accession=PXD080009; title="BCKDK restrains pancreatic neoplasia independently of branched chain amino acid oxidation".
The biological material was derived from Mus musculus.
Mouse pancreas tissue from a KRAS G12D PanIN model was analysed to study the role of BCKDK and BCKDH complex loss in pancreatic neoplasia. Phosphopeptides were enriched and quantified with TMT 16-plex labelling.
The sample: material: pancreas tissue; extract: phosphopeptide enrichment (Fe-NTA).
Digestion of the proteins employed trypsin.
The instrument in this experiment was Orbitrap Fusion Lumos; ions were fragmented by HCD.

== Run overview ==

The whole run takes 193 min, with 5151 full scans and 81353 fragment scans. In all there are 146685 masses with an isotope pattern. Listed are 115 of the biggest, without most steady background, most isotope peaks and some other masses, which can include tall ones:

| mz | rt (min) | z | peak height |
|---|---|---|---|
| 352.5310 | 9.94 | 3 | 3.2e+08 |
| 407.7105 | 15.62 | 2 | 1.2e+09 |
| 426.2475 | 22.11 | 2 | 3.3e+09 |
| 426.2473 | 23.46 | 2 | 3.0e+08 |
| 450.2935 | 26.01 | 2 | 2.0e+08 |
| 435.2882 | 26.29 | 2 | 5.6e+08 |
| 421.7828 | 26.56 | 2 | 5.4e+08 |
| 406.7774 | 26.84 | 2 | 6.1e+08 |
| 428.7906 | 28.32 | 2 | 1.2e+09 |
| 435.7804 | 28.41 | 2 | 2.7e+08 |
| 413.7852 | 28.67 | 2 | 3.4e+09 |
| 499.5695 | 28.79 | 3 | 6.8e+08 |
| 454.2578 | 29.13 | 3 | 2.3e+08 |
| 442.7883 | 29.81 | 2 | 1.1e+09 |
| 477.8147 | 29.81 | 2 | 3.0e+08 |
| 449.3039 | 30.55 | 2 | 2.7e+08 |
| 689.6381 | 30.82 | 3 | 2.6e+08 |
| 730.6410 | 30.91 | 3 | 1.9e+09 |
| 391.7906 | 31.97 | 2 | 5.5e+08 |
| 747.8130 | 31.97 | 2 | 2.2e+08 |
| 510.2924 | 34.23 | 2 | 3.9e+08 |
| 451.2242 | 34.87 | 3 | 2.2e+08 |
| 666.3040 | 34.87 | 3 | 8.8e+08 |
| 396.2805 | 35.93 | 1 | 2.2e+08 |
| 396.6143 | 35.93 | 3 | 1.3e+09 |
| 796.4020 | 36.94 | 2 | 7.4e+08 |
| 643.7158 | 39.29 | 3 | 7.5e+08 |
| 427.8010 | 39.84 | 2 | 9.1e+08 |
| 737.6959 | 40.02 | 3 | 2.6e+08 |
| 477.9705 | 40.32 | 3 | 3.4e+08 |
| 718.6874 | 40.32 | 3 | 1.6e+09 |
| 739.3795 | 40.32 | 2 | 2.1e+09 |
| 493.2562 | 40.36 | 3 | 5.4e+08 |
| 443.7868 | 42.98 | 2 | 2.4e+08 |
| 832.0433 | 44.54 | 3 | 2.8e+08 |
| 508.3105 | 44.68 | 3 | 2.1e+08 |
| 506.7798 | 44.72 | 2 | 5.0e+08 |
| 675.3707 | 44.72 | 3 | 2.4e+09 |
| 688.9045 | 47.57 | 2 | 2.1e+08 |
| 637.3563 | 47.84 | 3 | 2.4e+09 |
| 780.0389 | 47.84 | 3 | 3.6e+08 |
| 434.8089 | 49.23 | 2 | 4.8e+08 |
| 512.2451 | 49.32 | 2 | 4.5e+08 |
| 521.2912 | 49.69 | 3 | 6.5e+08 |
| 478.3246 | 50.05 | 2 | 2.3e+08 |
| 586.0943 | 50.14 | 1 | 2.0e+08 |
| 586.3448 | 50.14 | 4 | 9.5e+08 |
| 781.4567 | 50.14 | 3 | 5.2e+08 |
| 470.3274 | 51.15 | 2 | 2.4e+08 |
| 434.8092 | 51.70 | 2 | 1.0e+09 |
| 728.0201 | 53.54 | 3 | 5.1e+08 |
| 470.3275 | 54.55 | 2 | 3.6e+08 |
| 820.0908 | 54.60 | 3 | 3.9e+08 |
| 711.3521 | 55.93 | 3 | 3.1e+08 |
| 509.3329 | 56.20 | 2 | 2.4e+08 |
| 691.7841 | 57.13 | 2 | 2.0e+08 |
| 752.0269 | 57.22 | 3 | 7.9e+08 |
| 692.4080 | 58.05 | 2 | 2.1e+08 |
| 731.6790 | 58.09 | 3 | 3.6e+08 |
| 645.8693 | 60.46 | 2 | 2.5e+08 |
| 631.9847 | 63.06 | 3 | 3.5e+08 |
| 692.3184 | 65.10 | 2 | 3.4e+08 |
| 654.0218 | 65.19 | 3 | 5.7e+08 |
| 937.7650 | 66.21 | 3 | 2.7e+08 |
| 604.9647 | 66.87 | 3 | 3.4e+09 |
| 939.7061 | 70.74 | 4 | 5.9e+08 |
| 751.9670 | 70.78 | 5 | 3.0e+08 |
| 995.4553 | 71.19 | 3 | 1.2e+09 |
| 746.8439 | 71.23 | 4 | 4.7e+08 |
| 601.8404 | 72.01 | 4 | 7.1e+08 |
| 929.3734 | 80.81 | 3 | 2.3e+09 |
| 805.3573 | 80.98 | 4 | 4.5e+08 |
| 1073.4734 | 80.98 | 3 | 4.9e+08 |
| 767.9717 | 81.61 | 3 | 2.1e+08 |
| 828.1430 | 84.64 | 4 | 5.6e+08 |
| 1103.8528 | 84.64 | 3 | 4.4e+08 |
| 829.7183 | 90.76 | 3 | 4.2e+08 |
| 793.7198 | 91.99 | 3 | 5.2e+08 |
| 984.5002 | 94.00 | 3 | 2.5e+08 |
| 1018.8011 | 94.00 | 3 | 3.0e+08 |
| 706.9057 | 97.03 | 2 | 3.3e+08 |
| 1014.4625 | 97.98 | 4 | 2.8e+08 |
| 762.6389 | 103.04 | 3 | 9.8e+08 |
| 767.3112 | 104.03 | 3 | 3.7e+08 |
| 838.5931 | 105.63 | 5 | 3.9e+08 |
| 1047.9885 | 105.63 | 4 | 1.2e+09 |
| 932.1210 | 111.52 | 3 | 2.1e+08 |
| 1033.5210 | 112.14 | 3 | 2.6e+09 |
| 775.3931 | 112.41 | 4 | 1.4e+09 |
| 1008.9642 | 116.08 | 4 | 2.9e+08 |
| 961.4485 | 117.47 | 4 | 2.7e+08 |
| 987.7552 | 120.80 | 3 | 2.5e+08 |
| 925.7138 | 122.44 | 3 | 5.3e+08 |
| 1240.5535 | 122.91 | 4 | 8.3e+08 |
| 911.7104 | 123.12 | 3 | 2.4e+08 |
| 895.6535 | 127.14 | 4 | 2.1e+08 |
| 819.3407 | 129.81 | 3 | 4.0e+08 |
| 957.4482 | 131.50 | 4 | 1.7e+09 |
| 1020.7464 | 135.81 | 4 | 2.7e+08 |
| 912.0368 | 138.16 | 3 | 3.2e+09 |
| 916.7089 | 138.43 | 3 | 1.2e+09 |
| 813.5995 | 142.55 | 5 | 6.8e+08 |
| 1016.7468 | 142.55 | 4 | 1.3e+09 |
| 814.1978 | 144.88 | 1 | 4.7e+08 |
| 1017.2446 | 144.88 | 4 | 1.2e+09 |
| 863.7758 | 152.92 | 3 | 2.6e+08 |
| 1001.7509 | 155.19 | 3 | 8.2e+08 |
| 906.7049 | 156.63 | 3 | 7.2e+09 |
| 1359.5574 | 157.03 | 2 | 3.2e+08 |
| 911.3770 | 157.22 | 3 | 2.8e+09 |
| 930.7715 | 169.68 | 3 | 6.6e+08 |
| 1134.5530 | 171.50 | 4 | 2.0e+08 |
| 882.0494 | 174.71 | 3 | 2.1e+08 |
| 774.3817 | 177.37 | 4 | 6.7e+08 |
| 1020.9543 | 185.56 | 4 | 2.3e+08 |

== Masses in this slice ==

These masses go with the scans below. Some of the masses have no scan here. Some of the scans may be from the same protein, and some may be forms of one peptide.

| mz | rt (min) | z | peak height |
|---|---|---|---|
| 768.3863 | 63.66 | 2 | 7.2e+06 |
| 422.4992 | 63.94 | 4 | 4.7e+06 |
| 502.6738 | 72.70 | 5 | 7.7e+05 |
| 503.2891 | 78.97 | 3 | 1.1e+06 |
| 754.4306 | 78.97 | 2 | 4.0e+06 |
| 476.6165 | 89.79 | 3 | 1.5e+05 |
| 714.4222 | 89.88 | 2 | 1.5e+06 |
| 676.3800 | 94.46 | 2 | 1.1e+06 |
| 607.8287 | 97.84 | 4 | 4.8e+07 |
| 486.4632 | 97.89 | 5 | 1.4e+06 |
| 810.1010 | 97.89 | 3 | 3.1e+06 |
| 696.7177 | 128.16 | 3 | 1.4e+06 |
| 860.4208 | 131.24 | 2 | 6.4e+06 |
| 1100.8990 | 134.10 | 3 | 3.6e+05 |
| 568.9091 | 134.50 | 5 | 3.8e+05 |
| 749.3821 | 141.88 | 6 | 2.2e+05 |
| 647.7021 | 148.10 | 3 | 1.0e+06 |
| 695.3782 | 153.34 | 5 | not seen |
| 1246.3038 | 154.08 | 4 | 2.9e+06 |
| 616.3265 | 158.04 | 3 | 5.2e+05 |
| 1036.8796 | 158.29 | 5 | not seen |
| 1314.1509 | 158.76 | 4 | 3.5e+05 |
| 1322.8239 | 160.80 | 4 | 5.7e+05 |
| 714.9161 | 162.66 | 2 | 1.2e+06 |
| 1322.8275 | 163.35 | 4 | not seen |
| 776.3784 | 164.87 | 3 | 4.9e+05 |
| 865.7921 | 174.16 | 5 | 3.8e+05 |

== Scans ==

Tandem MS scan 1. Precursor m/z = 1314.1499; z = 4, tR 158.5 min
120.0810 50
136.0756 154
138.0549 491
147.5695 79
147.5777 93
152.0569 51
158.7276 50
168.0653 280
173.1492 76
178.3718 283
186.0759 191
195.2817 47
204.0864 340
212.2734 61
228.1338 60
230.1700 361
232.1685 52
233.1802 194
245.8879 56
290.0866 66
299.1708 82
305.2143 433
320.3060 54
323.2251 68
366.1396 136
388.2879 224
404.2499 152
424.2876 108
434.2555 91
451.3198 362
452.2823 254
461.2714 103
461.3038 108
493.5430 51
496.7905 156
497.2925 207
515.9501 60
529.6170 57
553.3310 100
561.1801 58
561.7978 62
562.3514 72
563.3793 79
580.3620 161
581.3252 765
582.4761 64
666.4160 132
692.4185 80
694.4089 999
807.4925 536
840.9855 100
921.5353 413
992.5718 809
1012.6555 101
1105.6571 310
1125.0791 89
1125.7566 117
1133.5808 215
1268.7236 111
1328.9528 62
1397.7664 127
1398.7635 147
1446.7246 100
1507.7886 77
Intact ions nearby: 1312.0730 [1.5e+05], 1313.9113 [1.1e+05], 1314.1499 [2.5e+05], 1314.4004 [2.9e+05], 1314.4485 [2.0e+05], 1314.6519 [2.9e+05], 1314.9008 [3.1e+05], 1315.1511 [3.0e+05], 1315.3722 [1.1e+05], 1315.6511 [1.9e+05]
Explained peaks:
120.0810: imm(F)
136.0756: imm(Y)
228.1338: internal IN
299.1708: internal INA
305.2143: intact tag
424.2876: a1
451.3198: y1
452.2823: b1
553.3310: a2
562.3514: y2-H2O
563.3793: y4^2
580.3620: y2
581.3252: b2
666.4160: a3
692.4185: y6^2
694.4089: b3
807.4925: b4
840.9855: y9-H3PO4^2
921.5353: b5
992.5718: b6
1012.6555: y3
1105.6571: b7
1125.7566: y4
1133.5808: y14-H3PO4^2
1268.7236: b8
1397.7664: b9
1398.7635: b9 iso1
Candidate: (+304.21)-FEIINAIYEPTEEEC(+57.02)EWK(+304.21)PDEEDEVS(+79.97)EELK(+304.21)EK(+304.21) (0.98)
Source protein: Nucleosome assembly protein 1-like 1 (Nap1l1, P28656)

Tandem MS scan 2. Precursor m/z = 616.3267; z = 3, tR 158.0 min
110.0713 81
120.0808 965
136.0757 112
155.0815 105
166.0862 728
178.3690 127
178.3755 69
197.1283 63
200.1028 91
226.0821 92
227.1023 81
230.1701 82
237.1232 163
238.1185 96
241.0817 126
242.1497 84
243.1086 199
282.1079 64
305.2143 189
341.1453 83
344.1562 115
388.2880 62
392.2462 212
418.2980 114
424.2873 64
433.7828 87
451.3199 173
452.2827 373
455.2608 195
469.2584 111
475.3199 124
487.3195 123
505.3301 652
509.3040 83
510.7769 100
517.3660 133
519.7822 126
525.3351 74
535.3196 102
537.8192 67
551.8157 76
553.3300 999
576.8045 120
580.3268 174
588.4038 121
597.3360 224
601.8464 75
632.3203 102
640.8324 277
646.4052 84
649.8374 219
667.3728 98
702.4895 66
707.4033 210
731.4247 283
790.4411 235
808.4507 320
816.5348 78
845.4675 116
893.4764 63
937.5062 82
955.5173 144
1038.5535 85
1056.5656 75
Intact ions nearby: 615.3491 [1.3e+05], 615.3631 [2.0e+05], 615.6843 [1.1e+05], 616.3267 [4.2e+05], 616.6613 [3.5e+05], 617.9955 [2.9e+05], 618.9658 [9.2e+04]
Explained peaks:
120.0808: imm(F)
155.0815: internal PG
166.0862: y1
200.1028: internal QA
237.1232: y2
242.1497: internal QI
243.1086: internal NQ
305.2143: intact tag
344.1562: internal TNQ
424.2873: a1
452.2827: b1
525.3351: a2
535.3196: b2-H2O
553.3300: b2
707.4033: b4
790.4411: b5-H2O
808.4507: b5
937.5062: b6-H2O
955.5173: b6
1038.5535: b7-H2O
1056.5656: b7
Candidate: (+304.21)-FTPGTFTNQIQAAF (0.99)
Source protein: Small ribosomal subunit protein uS2 (Rpsa, P14206)

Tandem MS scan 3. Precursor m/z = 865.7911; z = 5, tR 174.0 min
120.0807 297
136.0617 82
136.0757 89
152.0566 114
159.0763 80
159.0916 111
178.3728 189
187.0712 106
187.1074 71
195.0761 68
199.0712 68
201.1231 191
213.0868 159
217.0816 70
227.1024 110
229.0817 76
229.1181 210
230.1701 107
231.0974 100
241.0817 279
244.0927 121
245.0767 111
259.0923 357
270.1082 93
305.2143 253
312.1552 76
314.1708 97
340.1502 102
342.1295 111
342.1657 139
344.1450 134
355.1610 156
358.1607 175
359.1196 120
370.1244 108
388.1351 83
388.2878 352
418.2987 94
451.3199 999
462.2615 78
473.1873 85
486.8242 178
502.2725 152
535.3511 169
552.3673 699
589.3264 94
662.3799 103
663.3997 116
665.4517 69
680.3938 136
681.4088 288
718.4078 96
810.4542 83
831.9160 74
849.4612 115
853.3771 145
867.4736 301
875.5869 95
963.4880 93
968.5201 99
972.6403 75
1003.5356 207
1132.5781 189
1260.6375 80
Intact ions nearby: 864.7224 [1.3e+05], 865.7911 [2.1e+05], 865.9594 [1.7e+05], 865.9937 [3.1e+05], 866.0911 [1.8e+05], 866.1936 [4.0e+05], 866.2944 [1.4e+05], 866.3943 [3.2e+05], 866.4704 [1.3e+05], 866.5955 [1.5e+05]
Explained peaks:
229.0817: b2
305.2143: intact tag
314.1708: a3
340.1502: internal ELD-H2O
342.1657: b3
344.1450: internal DID
358.1607: internal ELD
359.1196: internal DQD
370.1244: internal EEE-H2O
388.1351: internal EEE
451.3199: y1
473.1873: internal DLED
502.2725: b6^2
552.3673: y2
662.3799: internal DNK(+304.21)
663.3997: y3-H2O
681.4088: y3
810.4542: y4
849.4612: y5-H2O
867.4736: y5
968.5201: y6
1003.5356: b6
1132.5781: b7
1260.6375: b8
Candidate: (+42.01)-ADIDNK(+304.21)EQS(+79.97)ELDQDLEDVEEVEEEETGEETK(+304.21) (0.90)
Source protein: Nucleosome assembly protein 1-like 1 (Nap1l1, P28656)

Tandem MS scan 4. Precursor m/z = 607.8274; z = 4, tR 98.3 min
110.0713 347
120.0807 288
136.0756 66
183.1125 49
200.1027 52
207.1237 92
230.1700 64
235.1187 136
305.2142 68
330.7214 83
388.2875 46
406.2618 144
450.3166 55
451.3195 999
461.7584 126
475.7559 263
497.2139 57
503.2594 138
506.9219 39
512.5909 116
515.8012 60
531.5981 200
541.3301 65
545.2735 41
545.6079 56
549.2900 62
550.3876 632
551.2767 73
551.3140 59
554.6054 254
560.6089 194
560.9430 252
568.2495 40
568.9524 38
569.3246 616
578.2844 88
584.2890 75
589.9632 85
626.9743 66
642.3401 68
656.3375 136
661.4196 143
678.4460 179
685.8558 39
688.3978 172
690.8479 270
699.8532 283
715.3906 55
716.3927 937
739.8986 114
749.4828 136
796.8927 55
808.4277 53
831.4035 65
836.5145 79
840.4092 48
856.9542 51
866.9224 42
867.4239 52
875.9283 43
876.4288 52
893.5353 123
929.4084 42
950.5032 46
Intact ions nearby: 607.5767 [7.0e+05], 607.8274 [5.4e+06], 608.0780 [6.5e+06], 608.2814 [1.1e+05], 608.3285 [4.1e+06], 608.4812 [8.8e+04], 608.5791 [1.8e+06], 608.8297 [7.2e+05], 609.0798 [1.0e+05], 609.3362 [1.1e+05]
Explained peaks:
110.0713: imm(H)
120.0807: imm(F)
136.0756: imm(Y)
200.1027: internal AQ
207.1237: internal PH-CO
235.1187: internal PH
305.2142: intact tag
406.2618: b1
451.3195: y1
475.7559: b5^2
497.2139: internal PHFD
512.5909: b10^3
515.8012: y7^2
531.5981: b11^3
541.3301: a2
549.2900: b6^2
550.3876: y2
551.3140: b2-H2O
560.6089: b12^3
560.9430: b12^3 iso1
569.3246: b2
584.2890: b13^3
626.9743: b14^3
656.3375: b8^2
661.4196: y3-NH3
678.4460: y3
688.3978: a3
690.8479: b9-H2O^2
699.8532: b9^2
716.3927: b3
739.8986: y11^2
749.4828: y4
796.8927: b11^2
808.4277: y12^2
831.4035: b12-H2O^2
836.5145: y5
840.4092: b12^2
856.9542: y13^2
866.9224: b13-H2O^2
867.4239: b13-H2O^2 iso1
875.9283: b13^2
876.4288: b13^2 iso1
893.5353: y6
950.5032: b5
Candidate: (+304.21)-TYFPHFDVSHGSAQVK(+304.21) (0.99)
Source protein: Hemoglobin subunit alpha (Hba, P01942) (or a close relative)

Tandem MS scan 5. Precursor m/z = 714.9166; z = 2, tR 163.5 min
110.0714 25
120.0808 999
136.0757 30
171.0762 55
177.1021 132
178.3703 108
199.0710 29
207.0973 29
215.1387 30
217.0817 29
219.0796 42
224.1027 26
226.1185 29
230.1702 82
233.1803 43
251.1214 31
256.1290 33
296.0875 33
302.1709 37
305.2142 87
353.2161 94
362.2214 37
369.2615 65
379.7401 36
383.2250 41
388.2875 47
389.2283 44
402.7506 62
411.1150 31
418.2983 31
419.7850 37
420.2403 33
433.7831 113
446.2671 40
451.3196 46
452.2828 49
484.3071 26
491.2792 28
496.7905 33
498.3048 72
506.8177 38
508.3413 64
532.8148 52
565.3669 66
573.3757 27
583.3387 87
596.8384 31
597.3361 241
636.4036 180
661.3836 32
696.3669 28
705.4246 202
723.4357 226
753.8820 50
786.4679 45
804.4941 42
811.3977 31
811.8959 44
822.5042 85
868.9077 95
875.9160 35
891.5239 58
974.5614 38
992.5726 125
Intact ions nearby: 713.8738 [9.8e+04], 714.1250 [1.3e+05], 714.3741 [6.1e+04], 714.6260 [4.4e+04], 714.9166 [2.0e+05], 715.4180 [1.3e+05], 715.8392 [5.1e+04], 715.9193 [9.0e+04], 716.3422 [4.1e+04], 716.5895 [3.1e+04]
Explained peaks:
120.0808: imm(F)
207.0973: y2
215.1387: internal LT
302.1709: y3-H2O
305.2142: intact tag
452.2828: b1
565.3669: b2
636.4036: b3
705.4246: b4-H2O
723.4357: b4
804.4941: b5-H2O
822.5042: b5
891.5239: b6-H2O
992.5726: b7-H2O
Candidate: (+304.21)-FLASVSTVLTS (0.50); or (+304.21)-FIASVSTVLTS (0.50)
Mass alone cannot separate the I and L versions.
Source protein: Hemoglobin subunit alpha (Hba, P01942) (or a close relative)

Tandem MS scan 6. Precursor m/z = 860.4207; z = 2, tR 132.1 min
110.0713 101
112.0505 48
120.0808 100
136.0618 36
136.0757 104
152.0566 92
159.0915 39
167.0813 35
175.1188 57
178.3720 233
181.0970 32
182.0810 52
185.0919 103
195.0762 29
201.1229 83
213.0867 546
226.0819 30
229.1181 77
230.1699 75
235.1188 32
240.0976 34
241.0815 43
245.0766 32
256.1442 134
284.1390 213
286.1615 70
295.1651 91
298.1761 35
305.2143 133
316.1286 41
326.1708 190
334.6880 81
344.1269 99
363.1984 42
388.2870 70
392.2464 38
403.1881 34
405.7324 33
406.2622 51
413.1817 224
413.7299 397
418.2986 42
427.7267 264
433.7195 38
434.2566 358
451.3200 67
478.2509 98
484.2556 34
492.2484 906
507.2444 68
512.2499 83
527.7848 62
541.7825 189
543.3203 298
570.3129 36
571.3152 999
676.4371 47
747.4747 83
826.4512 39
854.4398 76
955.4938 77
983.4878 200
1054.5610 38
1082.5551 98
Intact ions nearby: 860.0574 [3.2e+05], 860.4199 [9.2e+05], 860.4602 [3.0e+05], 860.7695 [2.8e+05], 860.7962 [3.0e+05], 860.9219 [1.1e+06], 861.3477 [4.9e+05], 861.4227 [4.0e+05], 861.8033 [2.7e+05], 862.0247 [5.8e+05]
Explained peaks:
110.0713: imm(H)
136.0757: imm(Y)
159.0915: imm(W)
182.0810: y1
185.0919: internal PD-CO
201.1229: internal EV-CO
213.0867: internal PD
229.1181: internal EV
235.1188: internal HP
256.1442: internal PW-CO
284.1390: internal PW
295.1651: y2
305.2143: intact tag
316.1286: internal WE
326.1708: internal PDL
344.1269: internal MPD
406.2622: a1
413.1817: internal PWE
434.2566: b1
492.2484: b5^2
507.2444: y4
512.2499: internal PWEV
541.7825: b6^2
543.3203: a2
571.3152: b2
826.4512: a4
854.4398: b4
955.4938: a5
983.4878: b5
1054.5610: a6
1082.5551: b6
Candidate: (+304.21)-EHPWEVMPDLY (0.99)
Source protein: Small ribosomal subunit protein uS2 (Rpsa, P14206)

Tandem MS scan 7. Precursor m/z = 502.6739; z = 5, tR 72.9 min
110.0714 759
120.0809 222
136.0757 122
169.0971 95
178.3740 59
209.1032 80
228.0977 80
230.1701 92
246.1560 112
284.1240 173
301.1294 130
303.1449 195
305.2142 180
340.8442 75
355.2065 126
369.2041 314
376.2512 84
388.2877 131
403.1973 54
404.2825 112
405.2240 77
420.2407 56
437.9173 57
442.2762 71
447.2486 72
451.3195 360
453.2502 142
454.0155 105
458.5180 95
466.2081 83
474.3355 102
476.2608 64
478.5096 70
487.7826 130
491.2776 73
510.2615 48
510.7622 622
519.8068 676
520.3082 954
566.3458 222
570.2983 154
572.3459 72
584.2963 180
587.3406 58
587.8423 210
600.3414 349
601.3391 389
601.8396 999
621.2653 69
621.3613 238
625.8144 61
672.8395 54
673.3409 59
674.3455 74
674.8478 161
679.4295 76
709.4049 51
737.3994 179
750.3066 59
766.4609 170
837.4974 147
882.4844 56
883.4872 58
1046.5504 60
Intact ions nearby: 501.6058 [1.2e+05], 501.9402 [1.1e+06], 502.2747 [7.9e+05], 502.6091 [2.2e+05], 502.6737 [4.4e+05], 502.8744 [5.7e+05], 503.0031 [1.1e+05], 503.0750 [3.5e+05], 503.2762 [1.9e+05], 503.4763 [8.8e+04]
Explained peaks:
110.0714: imm(H)
120.0809: imm(F)
284.1240: internal PAD
305.2142: intact tag
340.8442: b7^3
369.2041: b4^2
376.2512: b1
405.2240: internal PAVH
451.3195: y1
453.2502: b6^2
476.2608: internal PAVHA
487.7826: y6^2
510.7622: b7^2
566.3458: y2
572.3459: a3
584.2963: b8^2
600.3414: b3
621.3613: y9^2
625.8144: b9-H2O^2
674.3455: b10-H2O^2
679.4295: y3
709.4049: a4
737.3994: b4
766.4609: y4
837.4974: y5
Candidate: (+304.21)-ASHHPADFTPAVHASLDK(+304.21) (0.99)
Source protein: Hemoglobin subunit alpha (Hba, P01942) (or a close relative)

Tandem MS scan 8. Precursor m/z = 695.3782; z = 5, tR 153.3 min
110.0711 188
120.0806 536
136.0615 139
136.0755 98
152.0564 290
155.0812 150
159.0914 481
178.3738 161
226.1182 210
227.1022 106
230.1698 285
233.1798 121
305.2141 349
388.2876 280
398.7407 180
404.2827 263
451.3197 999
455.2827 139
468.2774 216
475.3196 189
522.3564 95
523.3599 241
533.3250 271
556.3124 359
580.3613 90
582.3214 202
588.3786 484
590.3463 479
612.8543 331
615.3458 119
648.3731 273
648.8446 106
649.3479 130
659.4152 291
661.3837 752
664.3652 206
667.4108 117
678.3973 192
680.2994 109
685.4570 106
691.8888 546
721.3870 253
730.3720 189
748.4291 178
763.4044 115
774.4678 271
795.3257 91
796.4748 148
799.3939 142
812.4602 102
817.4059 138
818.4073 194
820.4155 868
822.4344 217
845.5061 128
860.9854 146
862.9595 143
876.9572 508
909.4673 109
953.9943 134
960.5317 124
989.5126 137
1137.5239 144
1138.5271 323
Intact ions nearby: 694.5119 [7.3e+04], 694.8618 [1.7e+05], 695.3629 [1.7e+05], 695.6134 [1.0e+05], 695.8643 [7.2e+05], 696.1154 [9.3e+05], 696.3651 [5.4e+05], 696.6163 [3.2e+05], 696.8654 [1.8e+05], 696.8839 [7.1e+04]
Explained peaks:
110.0711: imm(H)
155.0812: internal PG
226.1182: internal PGA
305.2141: intact tag
398.7407: y4^2
404.2827: b1
451.3197: y1
455.2827: y5^2
475.3196: b2
556.3124: y7^2
588.3786: y2
590.3463: b3
612.8543: y8^2
648.3731: y9^2
648.8446: b11^2
649.3479: b11^2 iso1
659.4152: y3
661.3837: b4
691.8888: y10^2
748.4291: y11^2
774.4678: b5
796.4748: y4
812.4602: y13^2
820.4155: b14^2
845.5061: b6
860.9854: y14^2
876.9572: b15^2
953.9943: b17^2
960.5317: b7
989.5126: b18^2
Candidate: (+304.21)-VADALAS(+27.99)AAGHLDDLPGALSALSDLHAHK(+304.21) (0.90)
Source protein: Hemoglobin subunit alpha (Hba, P01942) (or a close relative)

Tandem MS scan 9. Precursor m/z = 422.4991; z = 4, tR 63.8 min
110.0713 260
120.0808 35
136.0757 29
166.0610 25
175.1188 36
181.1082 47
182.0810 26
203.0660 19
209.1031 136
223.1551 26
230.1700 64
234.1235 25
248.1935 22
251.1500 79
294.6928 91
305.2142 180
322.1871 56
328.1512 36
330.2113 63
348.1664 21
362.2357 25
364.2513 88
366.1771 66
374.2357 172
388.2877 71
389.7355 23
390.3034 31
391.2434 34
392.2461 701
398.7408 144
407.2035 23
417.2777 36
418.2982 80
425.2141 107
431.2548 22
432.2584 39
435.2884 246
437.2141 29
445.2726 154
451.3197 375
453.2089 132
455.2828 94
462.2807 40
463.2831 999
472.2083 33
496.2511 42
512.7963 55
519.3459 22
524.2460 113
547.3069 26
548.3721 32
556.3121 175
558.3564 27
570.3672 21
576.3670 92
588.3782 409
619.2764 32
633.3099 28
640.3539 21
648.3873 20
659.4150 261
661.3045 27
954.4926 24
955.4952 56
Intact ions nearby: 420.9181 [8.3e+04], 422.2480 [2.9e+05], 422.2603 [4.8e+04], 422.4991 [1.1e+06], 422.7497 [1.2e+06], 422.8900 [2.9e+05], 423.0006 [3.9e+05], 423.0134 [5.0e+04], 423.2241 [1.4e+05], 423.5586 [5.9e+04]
Relative to scan 8, the neutral mass is about 1785.89 Da lighter. Shared peaks include that scan's y1, y2, y3, y4^2, y5^2 and y7^2.
Explained peaks:
110.0713: imm(H)
181.1082: internal HA-CO
203.0660: internal SD
209.1031: internal HA
223.1551: internal LH-CO
251.1500: internal LH
294.6928: y2^2
305.2142: intact tag
322.1871: internal LHA
330.2113: y3^2
364.2513: a1
366.1771: internal DLH
392.2461: b1
398.7408: y4^2
435.2884: a2
437.2141: internal DLHA
445.2726: b2-H2O
451.3197: y1
453.2089: internal SDLH
455.2828: y5^2
463.2831: b2
512.7963: y6^2
547.3069: y7-H2O^2
548.3721: a3
556.3121: y7^2
558.3564: b3-H2O
570.3672: y2-H2O
576.3670: b3
588.3782: y2
659.4150: y3
Candidate: (+304.21)-SALSDLHAHK(+304.21) (0.99)
Source protein: Hemoglobin subunit alpha (Hba, P01942) (or a close relative)

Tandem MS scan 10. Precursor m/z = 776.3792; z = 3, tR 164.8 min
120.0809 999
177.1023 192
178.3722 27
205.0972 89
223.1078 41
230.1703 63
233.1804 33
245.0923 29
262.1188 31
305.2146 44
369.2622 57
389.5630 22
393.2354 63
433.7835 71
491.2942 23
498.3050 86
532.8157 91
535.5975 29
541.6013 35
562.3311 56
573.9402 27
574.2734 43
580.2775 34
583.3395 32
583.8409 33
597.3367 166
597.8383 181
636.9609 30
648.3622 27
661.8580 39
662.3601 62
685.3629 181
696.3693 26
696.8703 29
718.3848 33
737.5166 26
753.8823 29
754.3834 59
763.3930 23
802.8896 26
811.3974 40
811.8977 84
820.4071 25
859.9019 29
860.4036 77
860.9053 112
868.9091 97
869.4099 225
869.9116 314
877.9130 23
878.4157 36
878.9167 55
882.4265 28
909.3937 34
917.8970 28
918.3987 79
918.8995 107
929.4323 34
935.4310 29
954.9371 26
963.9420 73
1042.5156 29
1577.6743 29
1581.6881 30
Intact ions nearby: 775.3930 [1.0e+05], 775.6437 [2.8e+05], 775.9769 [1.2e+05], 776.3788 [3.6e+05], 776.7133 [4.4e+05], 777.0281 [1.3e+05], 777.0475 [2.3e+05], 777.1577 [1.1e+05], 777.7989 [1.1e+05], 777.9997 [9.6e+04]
Explained peaks:
305.2146: intact tag
491.2942: b1
562.3311: b2
685.3629: y6
718.3848: b4-H3PO4
1042.5156: y9
Candidate: (+304.21)-WASS(+79.97)LENLLEDPEGVQR (0.50); or (+304.21)-WAS(+79.97)SLENLLEDPEGVQR (0.40)
Localization is not certain.
Source protein: Regulator of G-protein signaling 10 (Rgs10, Q9CQE5)

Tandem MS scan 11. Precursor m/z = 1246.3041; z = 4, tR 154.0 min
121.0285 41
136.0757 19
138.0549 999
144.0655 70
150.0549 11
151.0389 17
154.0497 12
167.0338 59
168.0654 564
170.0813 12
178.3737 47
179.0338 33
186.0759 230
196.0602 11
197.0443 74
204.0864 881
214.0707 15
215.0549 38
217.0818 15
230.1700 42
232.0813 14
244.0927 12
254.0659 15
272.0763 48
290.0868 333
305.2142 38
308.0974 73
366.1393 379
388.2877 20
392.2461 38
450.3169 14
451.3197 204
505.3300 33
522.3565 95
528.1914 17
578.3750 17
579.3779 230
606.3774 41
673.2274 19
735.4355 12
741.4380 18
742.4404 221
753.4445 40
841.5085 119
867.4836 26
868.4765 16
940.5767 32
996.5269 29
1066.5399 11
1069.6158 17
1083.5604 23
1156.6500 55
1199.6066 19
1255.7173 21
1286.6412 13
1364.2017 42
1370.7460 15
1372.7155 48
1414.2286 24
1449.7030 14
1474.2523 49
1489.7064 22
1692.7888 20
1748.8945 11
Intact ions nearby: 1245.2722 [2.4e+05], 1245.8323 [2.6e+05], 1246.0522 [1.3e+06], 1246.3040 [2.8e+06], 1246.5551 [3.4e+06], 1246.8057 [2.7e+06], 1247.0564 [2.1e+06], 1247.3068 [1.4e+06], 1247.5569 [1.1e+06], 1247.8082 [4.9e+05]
Explained peaks:
136.0757: imm(Y)
138.0549: oxonium HexNAc fragment
144.0655: oxonium HexNAc fragment
168.0654: oxonium HexNAc-2H2O
186.0759: oxonium HexNAc-H2O
204.0864: oxonium HexNAc
217.0818: internal ES
244.0927: internal NE
290.0868: oxonium NeuGc-H2O
305.2142: intact tag
308.0974: oxonium NeuGc
366.1393: oxonium HexHexNAc
392.2461: b1
451.3197: y1
505.3300: b2
522.3565: y2
528.1914: oxonium Hex2HexNAc
579.3779: y3
606.3774: b3
735.4355: b4-H2O
742.4404: y4
753.4445: b4
841.5085: y5
867.4836: b5
940.5767: y6
996.5269: b6
1066.5399: b7-NH3
1069.6158: y7
1083.5604: b7
1156.6500: y8
1255.7173: y9
1370.7460: y10
1372.7155: Y0^2
1474.2523: Y1^2
1489.7064: b10
1748.8945: y13
Candidate: (+304.21)-SLTFN(+2236.76)ESYQDVSEVVYGAK(+304.21) selected as M+1 (0.90)
Source protein: Antithrombin-III (Serpinc1, P32261)

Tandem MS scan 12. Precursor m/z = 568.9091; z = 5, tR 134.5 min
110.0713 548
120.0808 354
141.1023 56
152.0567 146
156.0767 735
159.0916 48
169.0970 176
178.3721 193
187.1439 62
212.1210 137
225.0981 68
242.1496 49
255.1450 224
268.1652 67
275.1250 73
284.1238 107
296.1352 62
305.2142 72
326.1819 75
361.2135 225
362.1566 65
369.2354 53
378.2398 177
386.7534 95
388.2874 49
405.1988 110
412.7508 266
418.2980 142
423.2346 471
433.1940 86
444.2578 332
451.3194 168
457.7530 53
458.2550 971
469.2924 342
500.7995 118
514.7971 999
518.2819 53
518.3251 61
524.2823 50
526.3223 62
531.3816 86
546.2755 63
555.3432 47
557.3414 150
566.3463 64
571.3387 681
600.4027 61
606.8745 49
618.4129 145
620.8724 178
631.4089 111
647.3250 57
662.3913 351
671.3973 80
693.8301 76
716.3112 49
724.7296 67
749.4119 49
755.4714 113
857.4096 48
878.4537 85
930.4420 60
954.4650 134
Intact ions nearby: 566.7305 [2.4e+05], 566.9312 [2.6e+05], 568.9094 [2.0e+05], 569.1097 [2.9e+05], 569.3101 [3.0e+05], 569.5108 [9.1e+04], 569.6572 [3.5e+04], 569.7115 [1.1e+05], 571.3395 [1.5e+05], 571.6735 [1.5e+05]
Explained peaks:
110.0713: imm(H)
120.0808: imm(F)
141.1023: internal PA-CO
156.0767: y1
169.0970: internal PA
212.1210: y4^2
225.0981: internal SH
255.1450: y2
268.1652: internal PAV
275.1250: internal HH
284.1238: internal PAD
296.1352: internal ASH
305.2142: intact tag
326.1819: y3
362.1566: internal SHH
369.2354: b4-H2O^2
378.2398: b4^2
418.2980: b1
423.2346: y4
433.1940: internal ASHH
458.2550: b5^2
514.7971: b6^2
524.2823: y5
531.3816: b2
571.3387: b7^2
600.4027: b3-H2O
618.4129: b3
620.8724: b8^2
662.3913: b9-H2O^2
671.3973: b9^2
693.8301: y13^2
755.4714: b4
857.4096: y8
954.4650: y9
Candidate: (+304.21)-LLSHC(+57.02)LLVTLASHHPADFTPAVH (0.99)
Source protein: Hemoglobin subunit alpha (Hba, P01942) (or a close relative)

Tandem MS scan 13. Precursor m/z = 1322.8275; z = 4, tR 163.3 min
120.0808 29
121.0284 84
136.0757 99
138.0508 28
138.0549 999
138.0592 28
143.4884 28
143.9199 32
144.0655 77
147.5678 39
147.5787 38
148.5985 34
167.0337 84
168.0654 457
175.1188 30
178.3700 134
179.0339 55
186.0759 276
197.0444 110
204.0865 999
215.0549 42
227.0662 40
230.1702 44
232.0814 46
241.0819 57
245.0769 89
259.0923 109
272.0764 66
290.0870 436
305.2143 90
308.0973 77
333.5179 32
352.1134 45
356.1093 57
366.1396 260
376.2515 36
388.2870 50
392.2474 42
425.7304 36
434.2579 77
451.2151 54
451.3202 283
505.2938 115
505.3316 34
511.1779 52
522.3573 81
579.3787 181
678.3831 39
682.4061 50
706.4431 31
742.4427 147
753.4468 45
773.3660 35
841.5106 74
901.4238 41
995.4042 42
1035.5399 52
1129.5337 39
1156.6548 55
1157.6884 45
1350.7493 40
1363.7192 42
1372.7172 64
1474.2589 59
Explained peaks:
120.0808: imm(F)
136.0757: imm(Y)
138.0549: oxonium HexNAc fragment
144.0655: oxonium HexNAc fragment
168.0654: oxonium HexNAc-2H2O
186.0759: oxonium HexNAc-H2O
204.0865: oxonium HexNAc
290.0870: oxonium NeuGc-H2O
305.2143: intact tag
308.0973: oxonium NeuGc
366.1396: oxonium HexHexNAc
392.2474: b1
451.3202: y1
505.3316: b2
522.3573: y2
579.3787: y3
742.4427: y4
753.4468: b4
841.5106: y5
1156.6548: y8
1372.7172: Y0^2
1474.2589: Y1^2
Candidate: (+304.21)-SLTFN(+2543.85)ESYQDVSEVVYGAK(+304.21) (0.90)
Source protein: Antithrombin-III (Serpinc1, P32261)

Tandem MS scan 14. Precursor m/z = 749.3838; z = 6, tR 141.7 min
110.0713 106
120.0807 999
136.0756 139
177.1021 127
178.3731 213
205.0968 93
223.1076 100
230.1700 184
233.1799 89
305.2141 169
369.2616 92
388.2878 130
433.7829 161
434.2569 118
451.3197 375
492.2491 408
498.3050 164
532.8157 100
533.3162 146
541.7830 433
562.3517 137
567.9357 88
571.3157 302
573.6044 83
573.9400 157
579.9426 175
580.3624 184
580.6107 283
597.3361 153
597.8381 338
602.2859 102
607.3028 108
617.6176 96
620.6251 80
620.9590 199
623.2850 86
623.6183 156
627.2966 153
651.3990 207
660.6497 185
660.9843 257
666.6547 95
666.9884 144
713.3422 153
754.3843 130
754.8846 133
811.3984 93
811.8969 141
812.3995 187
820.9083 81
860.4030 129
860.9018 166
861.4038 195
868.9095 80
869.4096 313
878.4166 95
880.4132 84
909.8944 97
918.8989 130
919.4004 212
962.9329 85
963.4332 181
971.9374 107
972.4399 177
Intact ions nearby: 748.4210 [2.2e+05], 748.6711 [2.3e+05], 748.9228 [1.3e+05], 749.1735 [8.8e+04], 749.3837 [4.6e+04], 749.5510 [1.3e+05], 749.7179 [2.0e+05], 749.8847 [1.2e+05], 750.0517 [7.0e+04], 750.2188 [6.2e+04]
Compared with scan 6, the neutral mass is about 2771.43 Da heavier. Recurring here: scan 6's b1, b2, b5^2 and b6^2.
Explained peaks:
110.0713: imm(H)
120.0807: imm(F)
136.0756: imm(Y)
305.2141: intact tag
434.2569: b1
451.3197: y1
492.2491: b5^2
541.7830: b6^2
562.3517: y2-H2O
571.3157: b2
580.3624: y2
607.3028: b7^2
651.3990: y3
713.3422: b9^2
Candidate: (+304.21)-EHPWEVMPDLYFYRDPEEIEK(+304.21)EEQAAAEK(+304.21) (0.90)
Source protein: Small ribosomal subunit protein uS2 (Rpsa, P14206)

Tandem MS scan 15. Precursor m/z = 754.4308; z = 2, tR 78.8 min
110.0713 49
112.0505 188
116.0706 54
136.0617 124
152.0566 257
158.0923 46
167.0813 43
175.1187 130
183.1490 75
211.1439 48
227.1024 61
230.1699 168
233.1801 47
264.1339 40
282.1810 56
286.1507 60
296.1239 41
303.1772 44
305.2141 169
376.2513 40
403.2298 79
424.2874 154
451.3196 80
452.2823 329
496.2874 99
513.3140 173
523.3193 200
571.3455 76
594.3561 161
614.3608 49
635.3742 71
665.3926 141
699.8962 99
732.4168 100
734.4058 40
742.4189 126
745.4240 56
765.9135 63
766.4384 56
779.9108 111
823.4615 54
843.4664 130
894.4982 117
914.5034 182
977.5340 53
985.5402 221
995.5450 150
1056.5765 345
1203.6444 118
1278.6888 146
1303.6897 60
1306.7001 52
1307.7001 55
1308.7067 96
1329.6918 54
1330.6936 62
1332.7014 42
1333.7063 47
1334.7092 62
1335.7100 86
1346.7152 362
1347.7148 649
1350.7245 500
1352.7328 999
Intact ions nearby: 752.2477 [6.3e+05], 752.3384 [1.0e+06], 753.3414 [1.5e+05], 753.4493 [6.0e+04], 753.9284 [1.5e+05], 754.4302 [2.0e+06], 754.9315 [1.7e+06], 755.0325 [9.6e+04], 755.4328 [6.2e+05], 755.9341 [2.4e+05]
Explained peaks:
158.0923: y1-NH3
175.1187: y1
282.1810: internal PIA
286.1507: y3-NH3
303.1772: y3
305.2141: intact tag
424.2874: a1
452.2823: b1
496.2874: y5-NH3
513.3140: y5
523.3193: b2
594.3561: b3
614.3608: y6
665.3926: b4
742.4189: y8
745.4240: p-H2O^2
766.4384: b5
823.4615: b6
843.4664: y9
894.4982: b7
914.5034: y10
977.5340: b8-H2O
985.5402: y11
995.5450: b8
1056.5765: y12
Candidate: (+304.21)-FAAATGATPIAGR (0.99)
Source protein: Small ribosomal subunit protein uS2 (Rpsa, P14206)

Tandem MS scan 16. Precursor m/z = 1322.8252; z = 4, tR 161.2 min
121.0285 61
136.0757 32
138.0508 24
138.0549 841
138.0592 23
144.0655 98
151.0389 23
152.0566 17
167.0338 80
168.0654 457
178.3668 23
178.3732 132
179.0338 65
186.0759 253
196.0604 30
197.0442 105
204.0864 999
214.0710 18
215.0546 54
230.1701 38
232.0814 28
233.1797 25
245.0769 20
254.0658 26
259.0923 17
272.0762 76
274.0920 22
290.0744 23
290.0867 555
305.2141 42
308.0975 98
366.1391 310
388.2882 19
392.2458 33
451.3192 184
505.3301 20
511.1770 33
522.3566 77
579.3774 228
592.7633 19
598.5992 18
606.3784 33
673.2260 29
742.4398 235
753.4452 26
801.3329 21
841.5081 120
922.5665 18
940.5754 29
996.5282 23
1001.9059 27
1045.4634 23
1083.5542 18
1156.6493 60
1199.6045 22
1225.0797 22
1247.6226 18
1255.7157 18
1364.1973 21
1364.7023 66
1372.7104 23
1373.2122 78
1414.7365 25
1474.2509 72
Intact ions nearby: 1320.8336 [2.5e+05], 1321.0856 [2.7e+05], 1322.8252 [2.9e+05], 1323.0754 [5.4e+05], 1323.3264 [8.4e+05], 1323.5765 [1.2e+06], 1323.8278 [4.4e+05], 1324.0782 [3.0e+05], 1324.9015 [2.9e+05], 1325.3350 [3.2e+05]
Explained peaks:
136.0757: imm(Y)
138.0549: oxonium HexNAc fragment
144.0655: oxonium HexNAc fragment
168.0654: oxonium HexNAc-2H2O
186.0759: oxonium HexNAc-H2O
204.0864: oxonium HexNAc
290.0867: oxonium NeuGc-H2O
305.2141: intact tag
308.0975: oxonium NeuGc
366.1391: oxonium HexHexNAc
392.2458: b1
451.3192: y1
505.3301: b2
522.3566: y2
579.3774: y3
606.3784: b3
742.4398: y4
753.4452: b4
841.5081: y5
940.5754: y6
996.5282: b6
1083.5542: b7
1156.6493: y8
1255.7157: y9
1372.7104: Y0^2
1474.2509: Y1^2
Candidate: (+304.21)-SLTFN(+2543.85)ESYQDVSEVVYGAK(+304.21) (0.90)
Source protein: Antithrombin-III (Serpinc1, P32261)

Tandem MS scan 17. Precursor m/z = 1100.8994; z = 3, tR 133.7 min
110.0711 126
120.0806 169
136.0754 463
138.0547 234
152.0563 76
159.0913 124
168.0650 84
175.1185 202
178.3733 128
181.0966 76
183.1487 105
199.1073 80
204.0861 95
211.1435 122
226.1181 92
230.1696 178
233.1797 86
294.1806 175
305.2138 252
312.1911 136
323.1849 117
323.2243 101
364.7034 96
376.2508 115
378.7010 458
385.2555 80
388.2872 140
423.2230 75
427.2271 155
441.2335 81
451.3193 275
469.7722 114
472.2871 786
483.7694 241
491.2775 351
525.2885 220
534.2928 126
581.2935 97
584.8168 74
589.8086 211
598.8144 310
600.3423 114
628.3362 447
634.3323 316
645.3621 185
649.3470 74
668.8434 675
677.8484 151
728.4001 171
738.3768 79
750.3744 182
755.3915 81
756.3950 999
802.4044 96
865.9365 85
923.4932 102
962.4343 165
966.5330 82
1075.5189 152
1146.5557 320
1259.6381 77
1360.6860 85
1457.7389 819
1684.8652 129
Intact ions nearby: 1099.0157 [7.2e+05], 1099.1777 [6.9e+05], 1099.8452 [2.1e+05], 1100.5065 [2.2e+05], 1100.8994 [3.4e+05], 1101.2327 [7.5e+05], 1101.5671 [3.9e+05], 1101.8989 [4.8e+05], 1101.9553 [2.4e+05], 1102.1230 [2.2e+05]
Explained peaks:
110.0711: imm(H)
136.0754: imm(Y)
175.1185: y1
181.0966: internal PT-H2O
183.1487: internal PL-CO
199.1073: internal PT
211.1435: internal PL
226.1181: internal QP
294.1806: internal PLT-H2O
305.2138: intact tag
312.1911: internal PLT
376.2508: b1
378.7010: b4^2
385.2555: y3
427.2271: b5^2
441.2335: internal PLTE
472.2871: y4
483.7694: b6^2
491.2775: b2
525.2885: b7-H2O^2
534.2928: b7^2
589.8086: b8-H2O^2
598.8144: b8^2
600.3423: a3
628.3362: b3
634.3323: b9^2
668.8434: b10-H2O^2
677.8484: b10^2
728.4001: a4
738.3768: b4-H2O
750.3744: b11-H2O^2
756.3950: b4
802.4044: y7
865.9365: b13^2
962.4343: y8
966.5330: b6
1075.5189: y9
1146.5557: y10
1259.6381: y11
1360.6860: y12
1457.7389: y13
1684.8652: y15
Candidate: (+304.21)-ADHQPLTEASYVNLPTIALC(+57.02)NTDSPLR (0.99)
Source protein: Small ribosomal subunit protein uS2 (Rpsa, P14206)

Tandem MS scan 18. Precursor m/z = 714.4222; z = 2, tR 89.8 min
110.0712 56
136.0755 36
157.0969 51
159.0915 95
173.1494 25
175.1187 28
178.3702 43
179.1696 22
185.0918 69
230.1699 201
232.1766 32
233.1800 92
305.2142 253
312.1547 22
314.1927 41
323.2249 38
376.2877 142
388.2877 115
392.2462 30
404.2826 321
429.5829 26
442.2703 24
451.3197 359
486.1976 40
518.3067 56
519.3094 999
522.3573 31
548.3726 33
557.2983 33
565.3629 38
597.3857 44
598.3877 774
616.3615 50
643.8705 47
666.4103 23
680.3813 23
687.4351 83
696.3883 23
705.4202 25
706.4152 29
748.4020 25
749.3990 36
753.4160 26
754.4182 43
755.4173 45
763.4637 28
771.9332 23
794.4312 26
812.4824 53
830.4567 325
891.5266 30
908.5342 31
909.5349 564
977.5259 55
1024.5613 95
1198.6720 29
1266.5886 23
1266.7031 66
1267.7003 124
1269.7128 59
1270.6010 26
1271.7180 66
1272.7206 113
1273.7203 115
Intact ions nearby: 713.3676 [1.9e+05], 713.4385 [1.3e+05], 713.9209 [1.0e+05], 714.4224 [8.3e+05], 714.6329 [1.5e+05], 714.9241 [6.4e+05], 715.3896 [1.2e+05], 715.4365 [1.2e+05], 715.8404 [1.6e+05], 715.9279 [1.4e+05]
Explained peaks:
305.2142: intact tag
312.1547: internal DPV
376.2877: a1
404.2826: b1
451.3197: y1
519.3094: b2
598.3877: y2
616.3615: b3
696.3883: y3-NH3
705.4202: p-H2O^2
812.4824: y4
830.4567: b5
909.5349: y5
977.5259: b6
1024.5613: y6
Candidate: (+304.21)-VDPVN(+0.98)FK(+304.21) (0.98)
Source protein: Hemoglobin subunit alpha (Hba, P01942) (or a close relative)

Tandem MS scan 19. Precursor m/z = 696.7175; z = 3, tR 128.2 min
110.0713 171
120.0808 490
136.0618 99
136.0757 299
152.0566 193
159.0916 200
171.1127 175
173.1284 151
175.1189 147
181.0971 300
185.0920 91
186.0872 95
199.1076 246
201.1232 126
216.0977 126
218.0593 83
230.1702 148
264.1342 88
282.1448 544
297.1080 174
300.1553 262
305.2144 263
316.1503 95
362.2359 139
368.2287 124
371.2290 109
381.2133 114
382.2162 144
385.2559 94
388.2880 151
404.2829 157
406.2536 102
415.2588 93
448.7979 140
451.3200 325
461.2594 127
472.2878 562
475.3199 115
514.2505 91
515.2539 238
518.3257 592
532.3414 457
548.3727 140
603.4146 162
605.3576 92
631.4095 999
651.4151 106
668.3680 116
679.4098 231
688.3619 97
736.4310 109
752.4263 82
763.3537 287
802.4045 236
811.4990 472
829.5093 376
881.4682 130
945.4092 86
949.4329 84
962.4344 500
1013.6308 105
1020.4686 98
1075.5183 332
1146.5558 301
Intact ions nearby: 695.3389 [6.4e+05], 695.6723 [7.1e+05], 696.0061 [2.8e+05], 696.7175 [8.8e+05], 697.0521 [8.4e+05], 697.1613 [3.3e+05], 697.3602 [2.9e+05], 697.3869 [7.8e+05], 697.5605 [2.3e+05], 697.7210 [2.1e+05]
Compared with scan 17, the neutral mass is about 1212.55 Da lighter. Shared peaks include that scan's y1, y3, y4, y7, y8, y9 and y10.
Explained peaks:
175.1189: y1
305.2144: intact tag
368.2287: y3-NH3
385.2559: y3
404.2829: b1
472.2878: y4
518.3257: b2
603.4146: a3
631.4095: b3
688.3619: y6
802.4045: y7
811.4990: b5-H2O
829.5093: b5
945.4092: y8-NH3
962.4344: y8
1013.6308: b7
1075.5183: y9
1146.5558: y10
Candidate: (+304.21)-VNLPTIALC(+57.02)NTDSPLR (0.99)
Source protein: Small ribosomal subunit protein uS2 (Rpsa, P14206)

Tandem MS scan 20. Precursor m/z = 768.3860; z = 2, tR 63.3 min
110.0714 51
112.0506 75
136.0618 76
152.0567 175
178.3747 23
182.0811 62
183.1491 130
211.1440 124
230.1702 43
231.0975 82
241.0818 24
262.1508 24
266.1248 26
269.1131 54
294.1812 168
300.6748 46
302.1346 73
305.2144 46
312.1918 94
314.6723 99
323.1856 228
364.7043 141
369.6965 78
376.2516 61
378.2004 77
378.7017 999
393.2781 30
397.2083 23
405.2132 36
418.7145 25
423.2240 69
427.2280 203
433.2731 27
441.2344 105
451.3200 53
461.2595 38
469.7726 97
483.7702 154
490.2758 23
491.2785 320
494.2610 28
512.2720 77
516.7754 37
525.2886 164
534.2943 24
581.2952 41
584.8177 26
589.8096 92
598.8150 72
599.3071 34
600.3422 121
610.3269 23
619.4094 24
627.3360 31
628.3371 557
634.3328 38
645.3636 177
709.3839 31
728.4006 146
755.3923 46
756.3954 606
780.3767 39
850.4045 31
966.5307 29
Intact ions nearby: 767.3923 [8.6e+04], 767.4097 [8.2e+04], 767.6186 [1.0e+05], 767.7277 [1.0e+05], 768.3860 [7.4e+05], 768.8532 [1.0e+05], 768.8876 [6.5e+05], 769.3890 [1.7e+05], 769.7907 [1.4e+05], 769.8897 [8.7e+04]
Relative to scan 17, this peptide measures about 1764.92 Da lighter. The peaks in common include scan 17's b3, b4, b5^2, b6, b6^2, b7^2, b8^2 and b9^2.
Explained peaks:
110.0714: imm(H)
182.0811: y1
269.1131: y2
294.1812: internal PLT-H2O
302.1346: internal TEA
305.2144: intact tag
312.1918: internal PLT
376.2516: b1
418.7145: b5-NH3^2
427.2280: b5^2
441.2344: internal PLTE
483.7702: b6^2
491.2785: b2
512.2720: internal PLTEA
525.2886: b7-H2O^2
534.2943: b7^2
589.8096: b8-H2O^2
598.8150: b8^2
599.3071: internal PLTEAS
600.3422: a3
610.3269: b3-H2O
628.3371: b3
634.3328: b9^2
728.4006: a4
756.3954: b4
780.3767: y7
966.5307: b6
Candidate: (+304.21)-ADHQPLTEASY (0.99)
Source protein: Small ribosomal subunit protein uS2 (Rpsa, P14206)

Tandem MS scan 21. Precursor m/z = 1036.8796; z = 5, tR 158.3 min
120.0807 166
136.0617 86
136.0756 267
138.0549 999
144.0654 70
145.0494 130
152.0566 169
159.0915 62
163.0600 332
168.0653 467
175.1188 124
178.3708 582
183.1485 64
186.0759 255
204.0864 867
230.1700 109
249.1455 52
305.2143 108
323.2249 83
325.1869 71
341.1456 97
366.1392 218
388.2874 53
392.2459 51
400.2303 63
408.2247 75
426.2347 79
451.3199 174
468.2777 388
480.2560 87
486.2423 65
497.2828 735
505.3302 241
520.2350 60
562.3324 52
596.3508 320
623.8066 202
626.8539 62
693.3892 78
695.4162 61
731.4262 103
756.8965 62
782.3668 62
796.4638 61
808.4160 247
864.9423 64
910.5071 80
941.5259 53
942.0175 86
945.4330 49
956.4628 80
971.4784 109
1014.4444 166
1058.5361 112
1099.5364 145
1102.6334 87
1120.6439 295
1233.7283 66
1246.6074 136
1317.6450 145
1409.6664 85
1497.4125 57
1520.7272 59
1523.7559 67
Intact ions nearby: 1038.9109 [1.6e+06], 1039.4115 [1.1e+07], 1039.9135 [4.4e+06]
Explained peaks: none made
Candidate: unassigned

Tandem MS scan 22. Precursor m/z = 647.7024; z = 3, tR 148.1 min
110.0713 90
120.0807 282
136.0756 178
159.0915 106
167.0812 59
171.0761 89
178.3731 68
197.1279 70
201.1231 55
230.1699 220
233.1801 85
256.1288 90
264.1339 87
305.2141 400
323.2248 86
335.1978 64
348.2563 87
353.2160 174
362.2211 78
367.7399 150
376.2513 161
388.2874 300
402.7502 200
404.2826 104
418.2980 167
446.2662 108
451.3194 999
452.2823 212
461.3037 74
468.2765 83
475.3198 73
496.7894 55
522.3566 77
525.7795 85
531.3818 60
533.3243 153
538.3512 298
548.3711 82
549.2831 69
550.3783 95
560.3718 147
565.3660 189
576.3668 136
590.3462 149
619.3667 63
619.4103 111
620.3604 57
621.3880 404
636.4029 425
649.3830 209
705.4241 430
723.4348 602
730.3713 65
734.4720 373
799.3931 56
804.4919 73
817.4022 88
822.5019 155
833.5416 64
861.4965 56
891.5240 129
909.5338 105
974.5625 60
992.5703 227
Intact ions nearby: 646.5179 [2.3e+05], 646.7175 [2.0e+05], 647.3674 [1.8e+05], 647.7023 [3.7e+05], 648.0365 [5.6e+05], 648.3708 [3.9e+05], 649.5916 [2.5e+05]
Explained peaks:
120.0807: imm(F)
201.1231: internal TV
305.2141: intact tag
367.7399: y4-H3PO4^2
451.3194: y1
452.2823: b1
538.3512: y2
565.3660: b2
621.3880: y3-H3PO4
636.4029: b3
705.4241: b4-H2O
723.4348: b4
734.4720: y4-H3PO4
804.4919: b5-H2O
822.5019: b5
833.5416: y5-H3PO4
891.5240: b6-H2O
909.5338: b6
992.5703: b7-H2O
Candidate: (+304.21)-FLASVSTVLT(+79.97)SK(+304.21) (0.50); or (+304.21)-FIASVSTVLT(+79.97)SK(+304.21) (0.50)
Mass alone cannot separate the I and L versions.
Source protein: Hemoglobin subunit alpha (Hba, P01942) (or a close relative)

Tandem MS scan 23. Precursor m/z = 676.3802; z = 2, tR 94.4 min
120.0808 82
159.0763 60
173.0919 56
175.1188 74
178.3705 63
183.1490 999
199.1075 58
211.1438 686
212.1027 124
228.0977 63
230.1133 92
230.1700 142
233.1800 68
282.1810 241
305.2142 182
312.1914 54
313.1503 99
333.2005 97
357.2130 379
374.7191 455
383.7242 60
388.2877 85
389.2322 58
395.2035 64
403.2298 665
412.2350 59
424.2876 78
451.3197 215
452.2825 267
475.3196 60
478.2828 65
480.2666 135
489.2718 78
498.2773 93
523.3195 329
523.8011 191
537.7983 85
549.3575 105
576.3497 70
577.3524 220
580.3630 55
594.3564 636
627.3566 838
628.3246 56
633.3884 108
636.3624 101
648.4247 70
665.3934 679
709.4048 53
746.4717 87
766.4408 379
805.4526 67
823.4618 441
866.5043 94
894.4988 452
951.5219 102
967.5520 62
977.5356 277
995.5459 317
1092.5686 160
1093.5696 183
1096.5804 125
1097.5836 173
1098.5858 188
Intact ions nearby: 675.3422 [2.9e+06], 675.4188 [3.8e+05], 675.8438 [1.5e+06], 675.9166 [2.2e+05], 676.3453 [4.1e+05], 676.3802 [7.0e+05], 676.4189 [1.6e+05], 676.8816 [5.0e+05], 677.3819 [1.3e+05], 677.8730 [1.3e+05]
Relative to scan 15, this peptide measures about 156.10 Da lighter. Shared peaks include scan 15's b1, b2, b3, b4, b5, b6, b7 and b8. Shifted by that mass: that scan's y5 to 357.2130 (y4 here).
Explained peaks:
120.0808: imm(F)
212.1027: internal ATG-H2O
230.1133: internal ATG
282.1810: internal PIA
305.2142: intact tag
312.1914: internal TPI
357.2130: y4
424.2876: a1
452.2825: b1
523.3195: b2
576.3497: b3-H2O
594.3564: b3
665.3934: b4
766.4408: b5
805.4526: b6-H2O
823.4618: b6
866.5043: a7
894.4988: b7
967.5520: a8
977.5356: b8-H2O
995.5459: b8
Candidate: (+304.21)-FAAATGATPIAG (0.99)
Source protein: Small ribosomal subunit protein uS2 (Rpsa, P14206)

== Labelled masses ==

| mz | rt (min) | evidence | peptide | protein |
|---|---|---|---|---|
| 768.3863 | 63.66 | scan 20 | (+304.21)-ADHQPLTEASY | Rpsa |
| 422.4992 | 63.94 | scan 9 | (+304.21)-SALSDLHAHK(+304.21) | Hba (or a close relative) |
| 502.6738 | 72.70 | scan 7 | (+304.21)-ASHHPADFTPAVHASLDK(+304.21) | Hba (or a close relative) |
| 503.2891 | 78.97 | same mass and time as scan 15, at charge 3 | (+304.21)-FAAATGATPIAGR | Rpsa |
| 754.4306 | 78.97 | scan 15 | (+304.21)-FAAATGATPIAGR | Rpsa |
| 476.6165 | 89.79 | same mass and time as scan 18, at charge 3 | (+304.21)-VDPVN(+0.98)FK(+304.21) | Hba (or a close relative) |
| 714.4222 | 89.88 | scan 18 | (+304.21)-VDPVN(+0.98)FK(+304.21) | Hba (or a close relative) |
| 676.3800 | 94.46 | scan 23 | (+304.21)-FAAATGATPIAG | Rpsa |
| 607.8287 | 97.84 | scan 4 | (+304.21)-TYFPHFDVSHGSAQVK(+304.21) | Hba (or a close relative) |
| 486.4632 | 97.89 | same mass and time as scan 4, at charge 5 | (+304.21)-TYFPHFDVSHGSAQVK(+304.21) | Hba (or a close relative) |
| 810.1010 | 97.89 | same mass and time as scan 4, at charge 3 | (+304.21)-TYFPHFDVSHGSAQVK(+304.21) | Hba (or a close relative) |
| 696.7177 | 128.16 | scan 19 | (+304.21)-VNLPTIALC(+57.02)NTDSPLR | Rpsa |
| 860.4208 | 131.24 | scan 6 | (+304.21)-EHPWEVMPDLY | Rpsa |
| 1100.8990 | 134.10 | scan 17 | (+304.21)-ADHQPLTEASYVNLPTIALC(+57.02)NTDSPLR | Rpsa |
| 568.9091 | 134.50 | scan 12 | (+304.21)-LLSHC(+57.02)LLVTLASHHPADFTPAVH | Hba (or a close relative) |
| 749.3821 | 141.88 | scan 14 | (+304.21)-EHPWEVMPDLYFYRDPEEIEK(+304.21)EEQAAAEK(+304.21) | Rpsa |
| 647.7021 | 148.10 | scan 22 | (+304.21)-FLASVSTVLT(+79.97)SK(+304.21) (I or L uncertain) | Hba (or a close relative) |
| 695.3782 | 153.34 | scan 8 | (+304.21)-VADALAS(+27.99)AAGHLDDLPGALSALSDLHAHK(+304.21) | Hba (or a close relative) |
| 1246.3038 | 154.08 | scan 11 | (+304.21)-SLTFN(+2236.76)ESYQDVSEVVYGAK(+304.21) selected as M+1 | Serpinc1 |
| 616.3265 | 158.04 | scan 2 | (+304.21)-FTPGTFTNQIQAAF | Rpsa |
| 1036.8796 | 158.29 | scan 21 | unknown | - |
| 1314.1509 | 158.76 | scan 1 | (+304.21)-FEIINAIYEPTEEEC(+57.02)EWK(+304.21)PDEEDEVS(+79.97)EELK(+304.21)EK(+304.21) | Nap1l1 |
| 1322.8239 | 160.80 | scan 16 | (+304.21)-SLTFN(+2543.85)ESYQDVSEVVYGAK(+304.21) | Serpinc1 |
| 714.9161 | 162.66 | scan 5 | (+304.21)-FLASVSTVLTS (I or L uncertain) | Hba (or a close relative) |
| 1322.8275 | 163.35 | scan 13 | (+304.21)-SLTFN(+2543.85)ESYQDVSEVVYGAK(+304.21) | Serpinc1 |
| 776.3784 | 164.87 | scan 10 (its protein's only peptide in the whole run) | (+304.21)-WASS(+79.97)LENLLEDPEGVQR (site uncertain) | Rgs10 (rests on one peptide) |
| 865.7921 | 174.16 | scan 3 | (+42.01)-ADIDNK(+304.21)EQS(+79.97)ELDQDLEDVEEVEEEETGEETK(+304.21) | Nap1l1 |

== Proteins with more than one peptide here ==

- Scans 1 and 3: 2 peptides of Nucleosome assembly protein 1-like 1 (Nap1l1, P28656). These scans cover residues 2-32 and 118-149 of its 391 residues.
- Scans 2, 6, 14, 15, 17, 19, 20 and 23: 8 peptides of Small ribosomal subunit protein uS2 (Rpsa, P14206). These scans cover residues 90-116, 129-155 and 192-220 of its 295 residues.
- Scans 4, 5, 7, 8, 9, 12, 18 and 22: 8 peptides of Hemoglobin subunit alpha (Hba, P01942). These scans cover residues 42-57, 63-91 and 94-140 of its 142 residues. 1 of the peptides could also come from a close relative.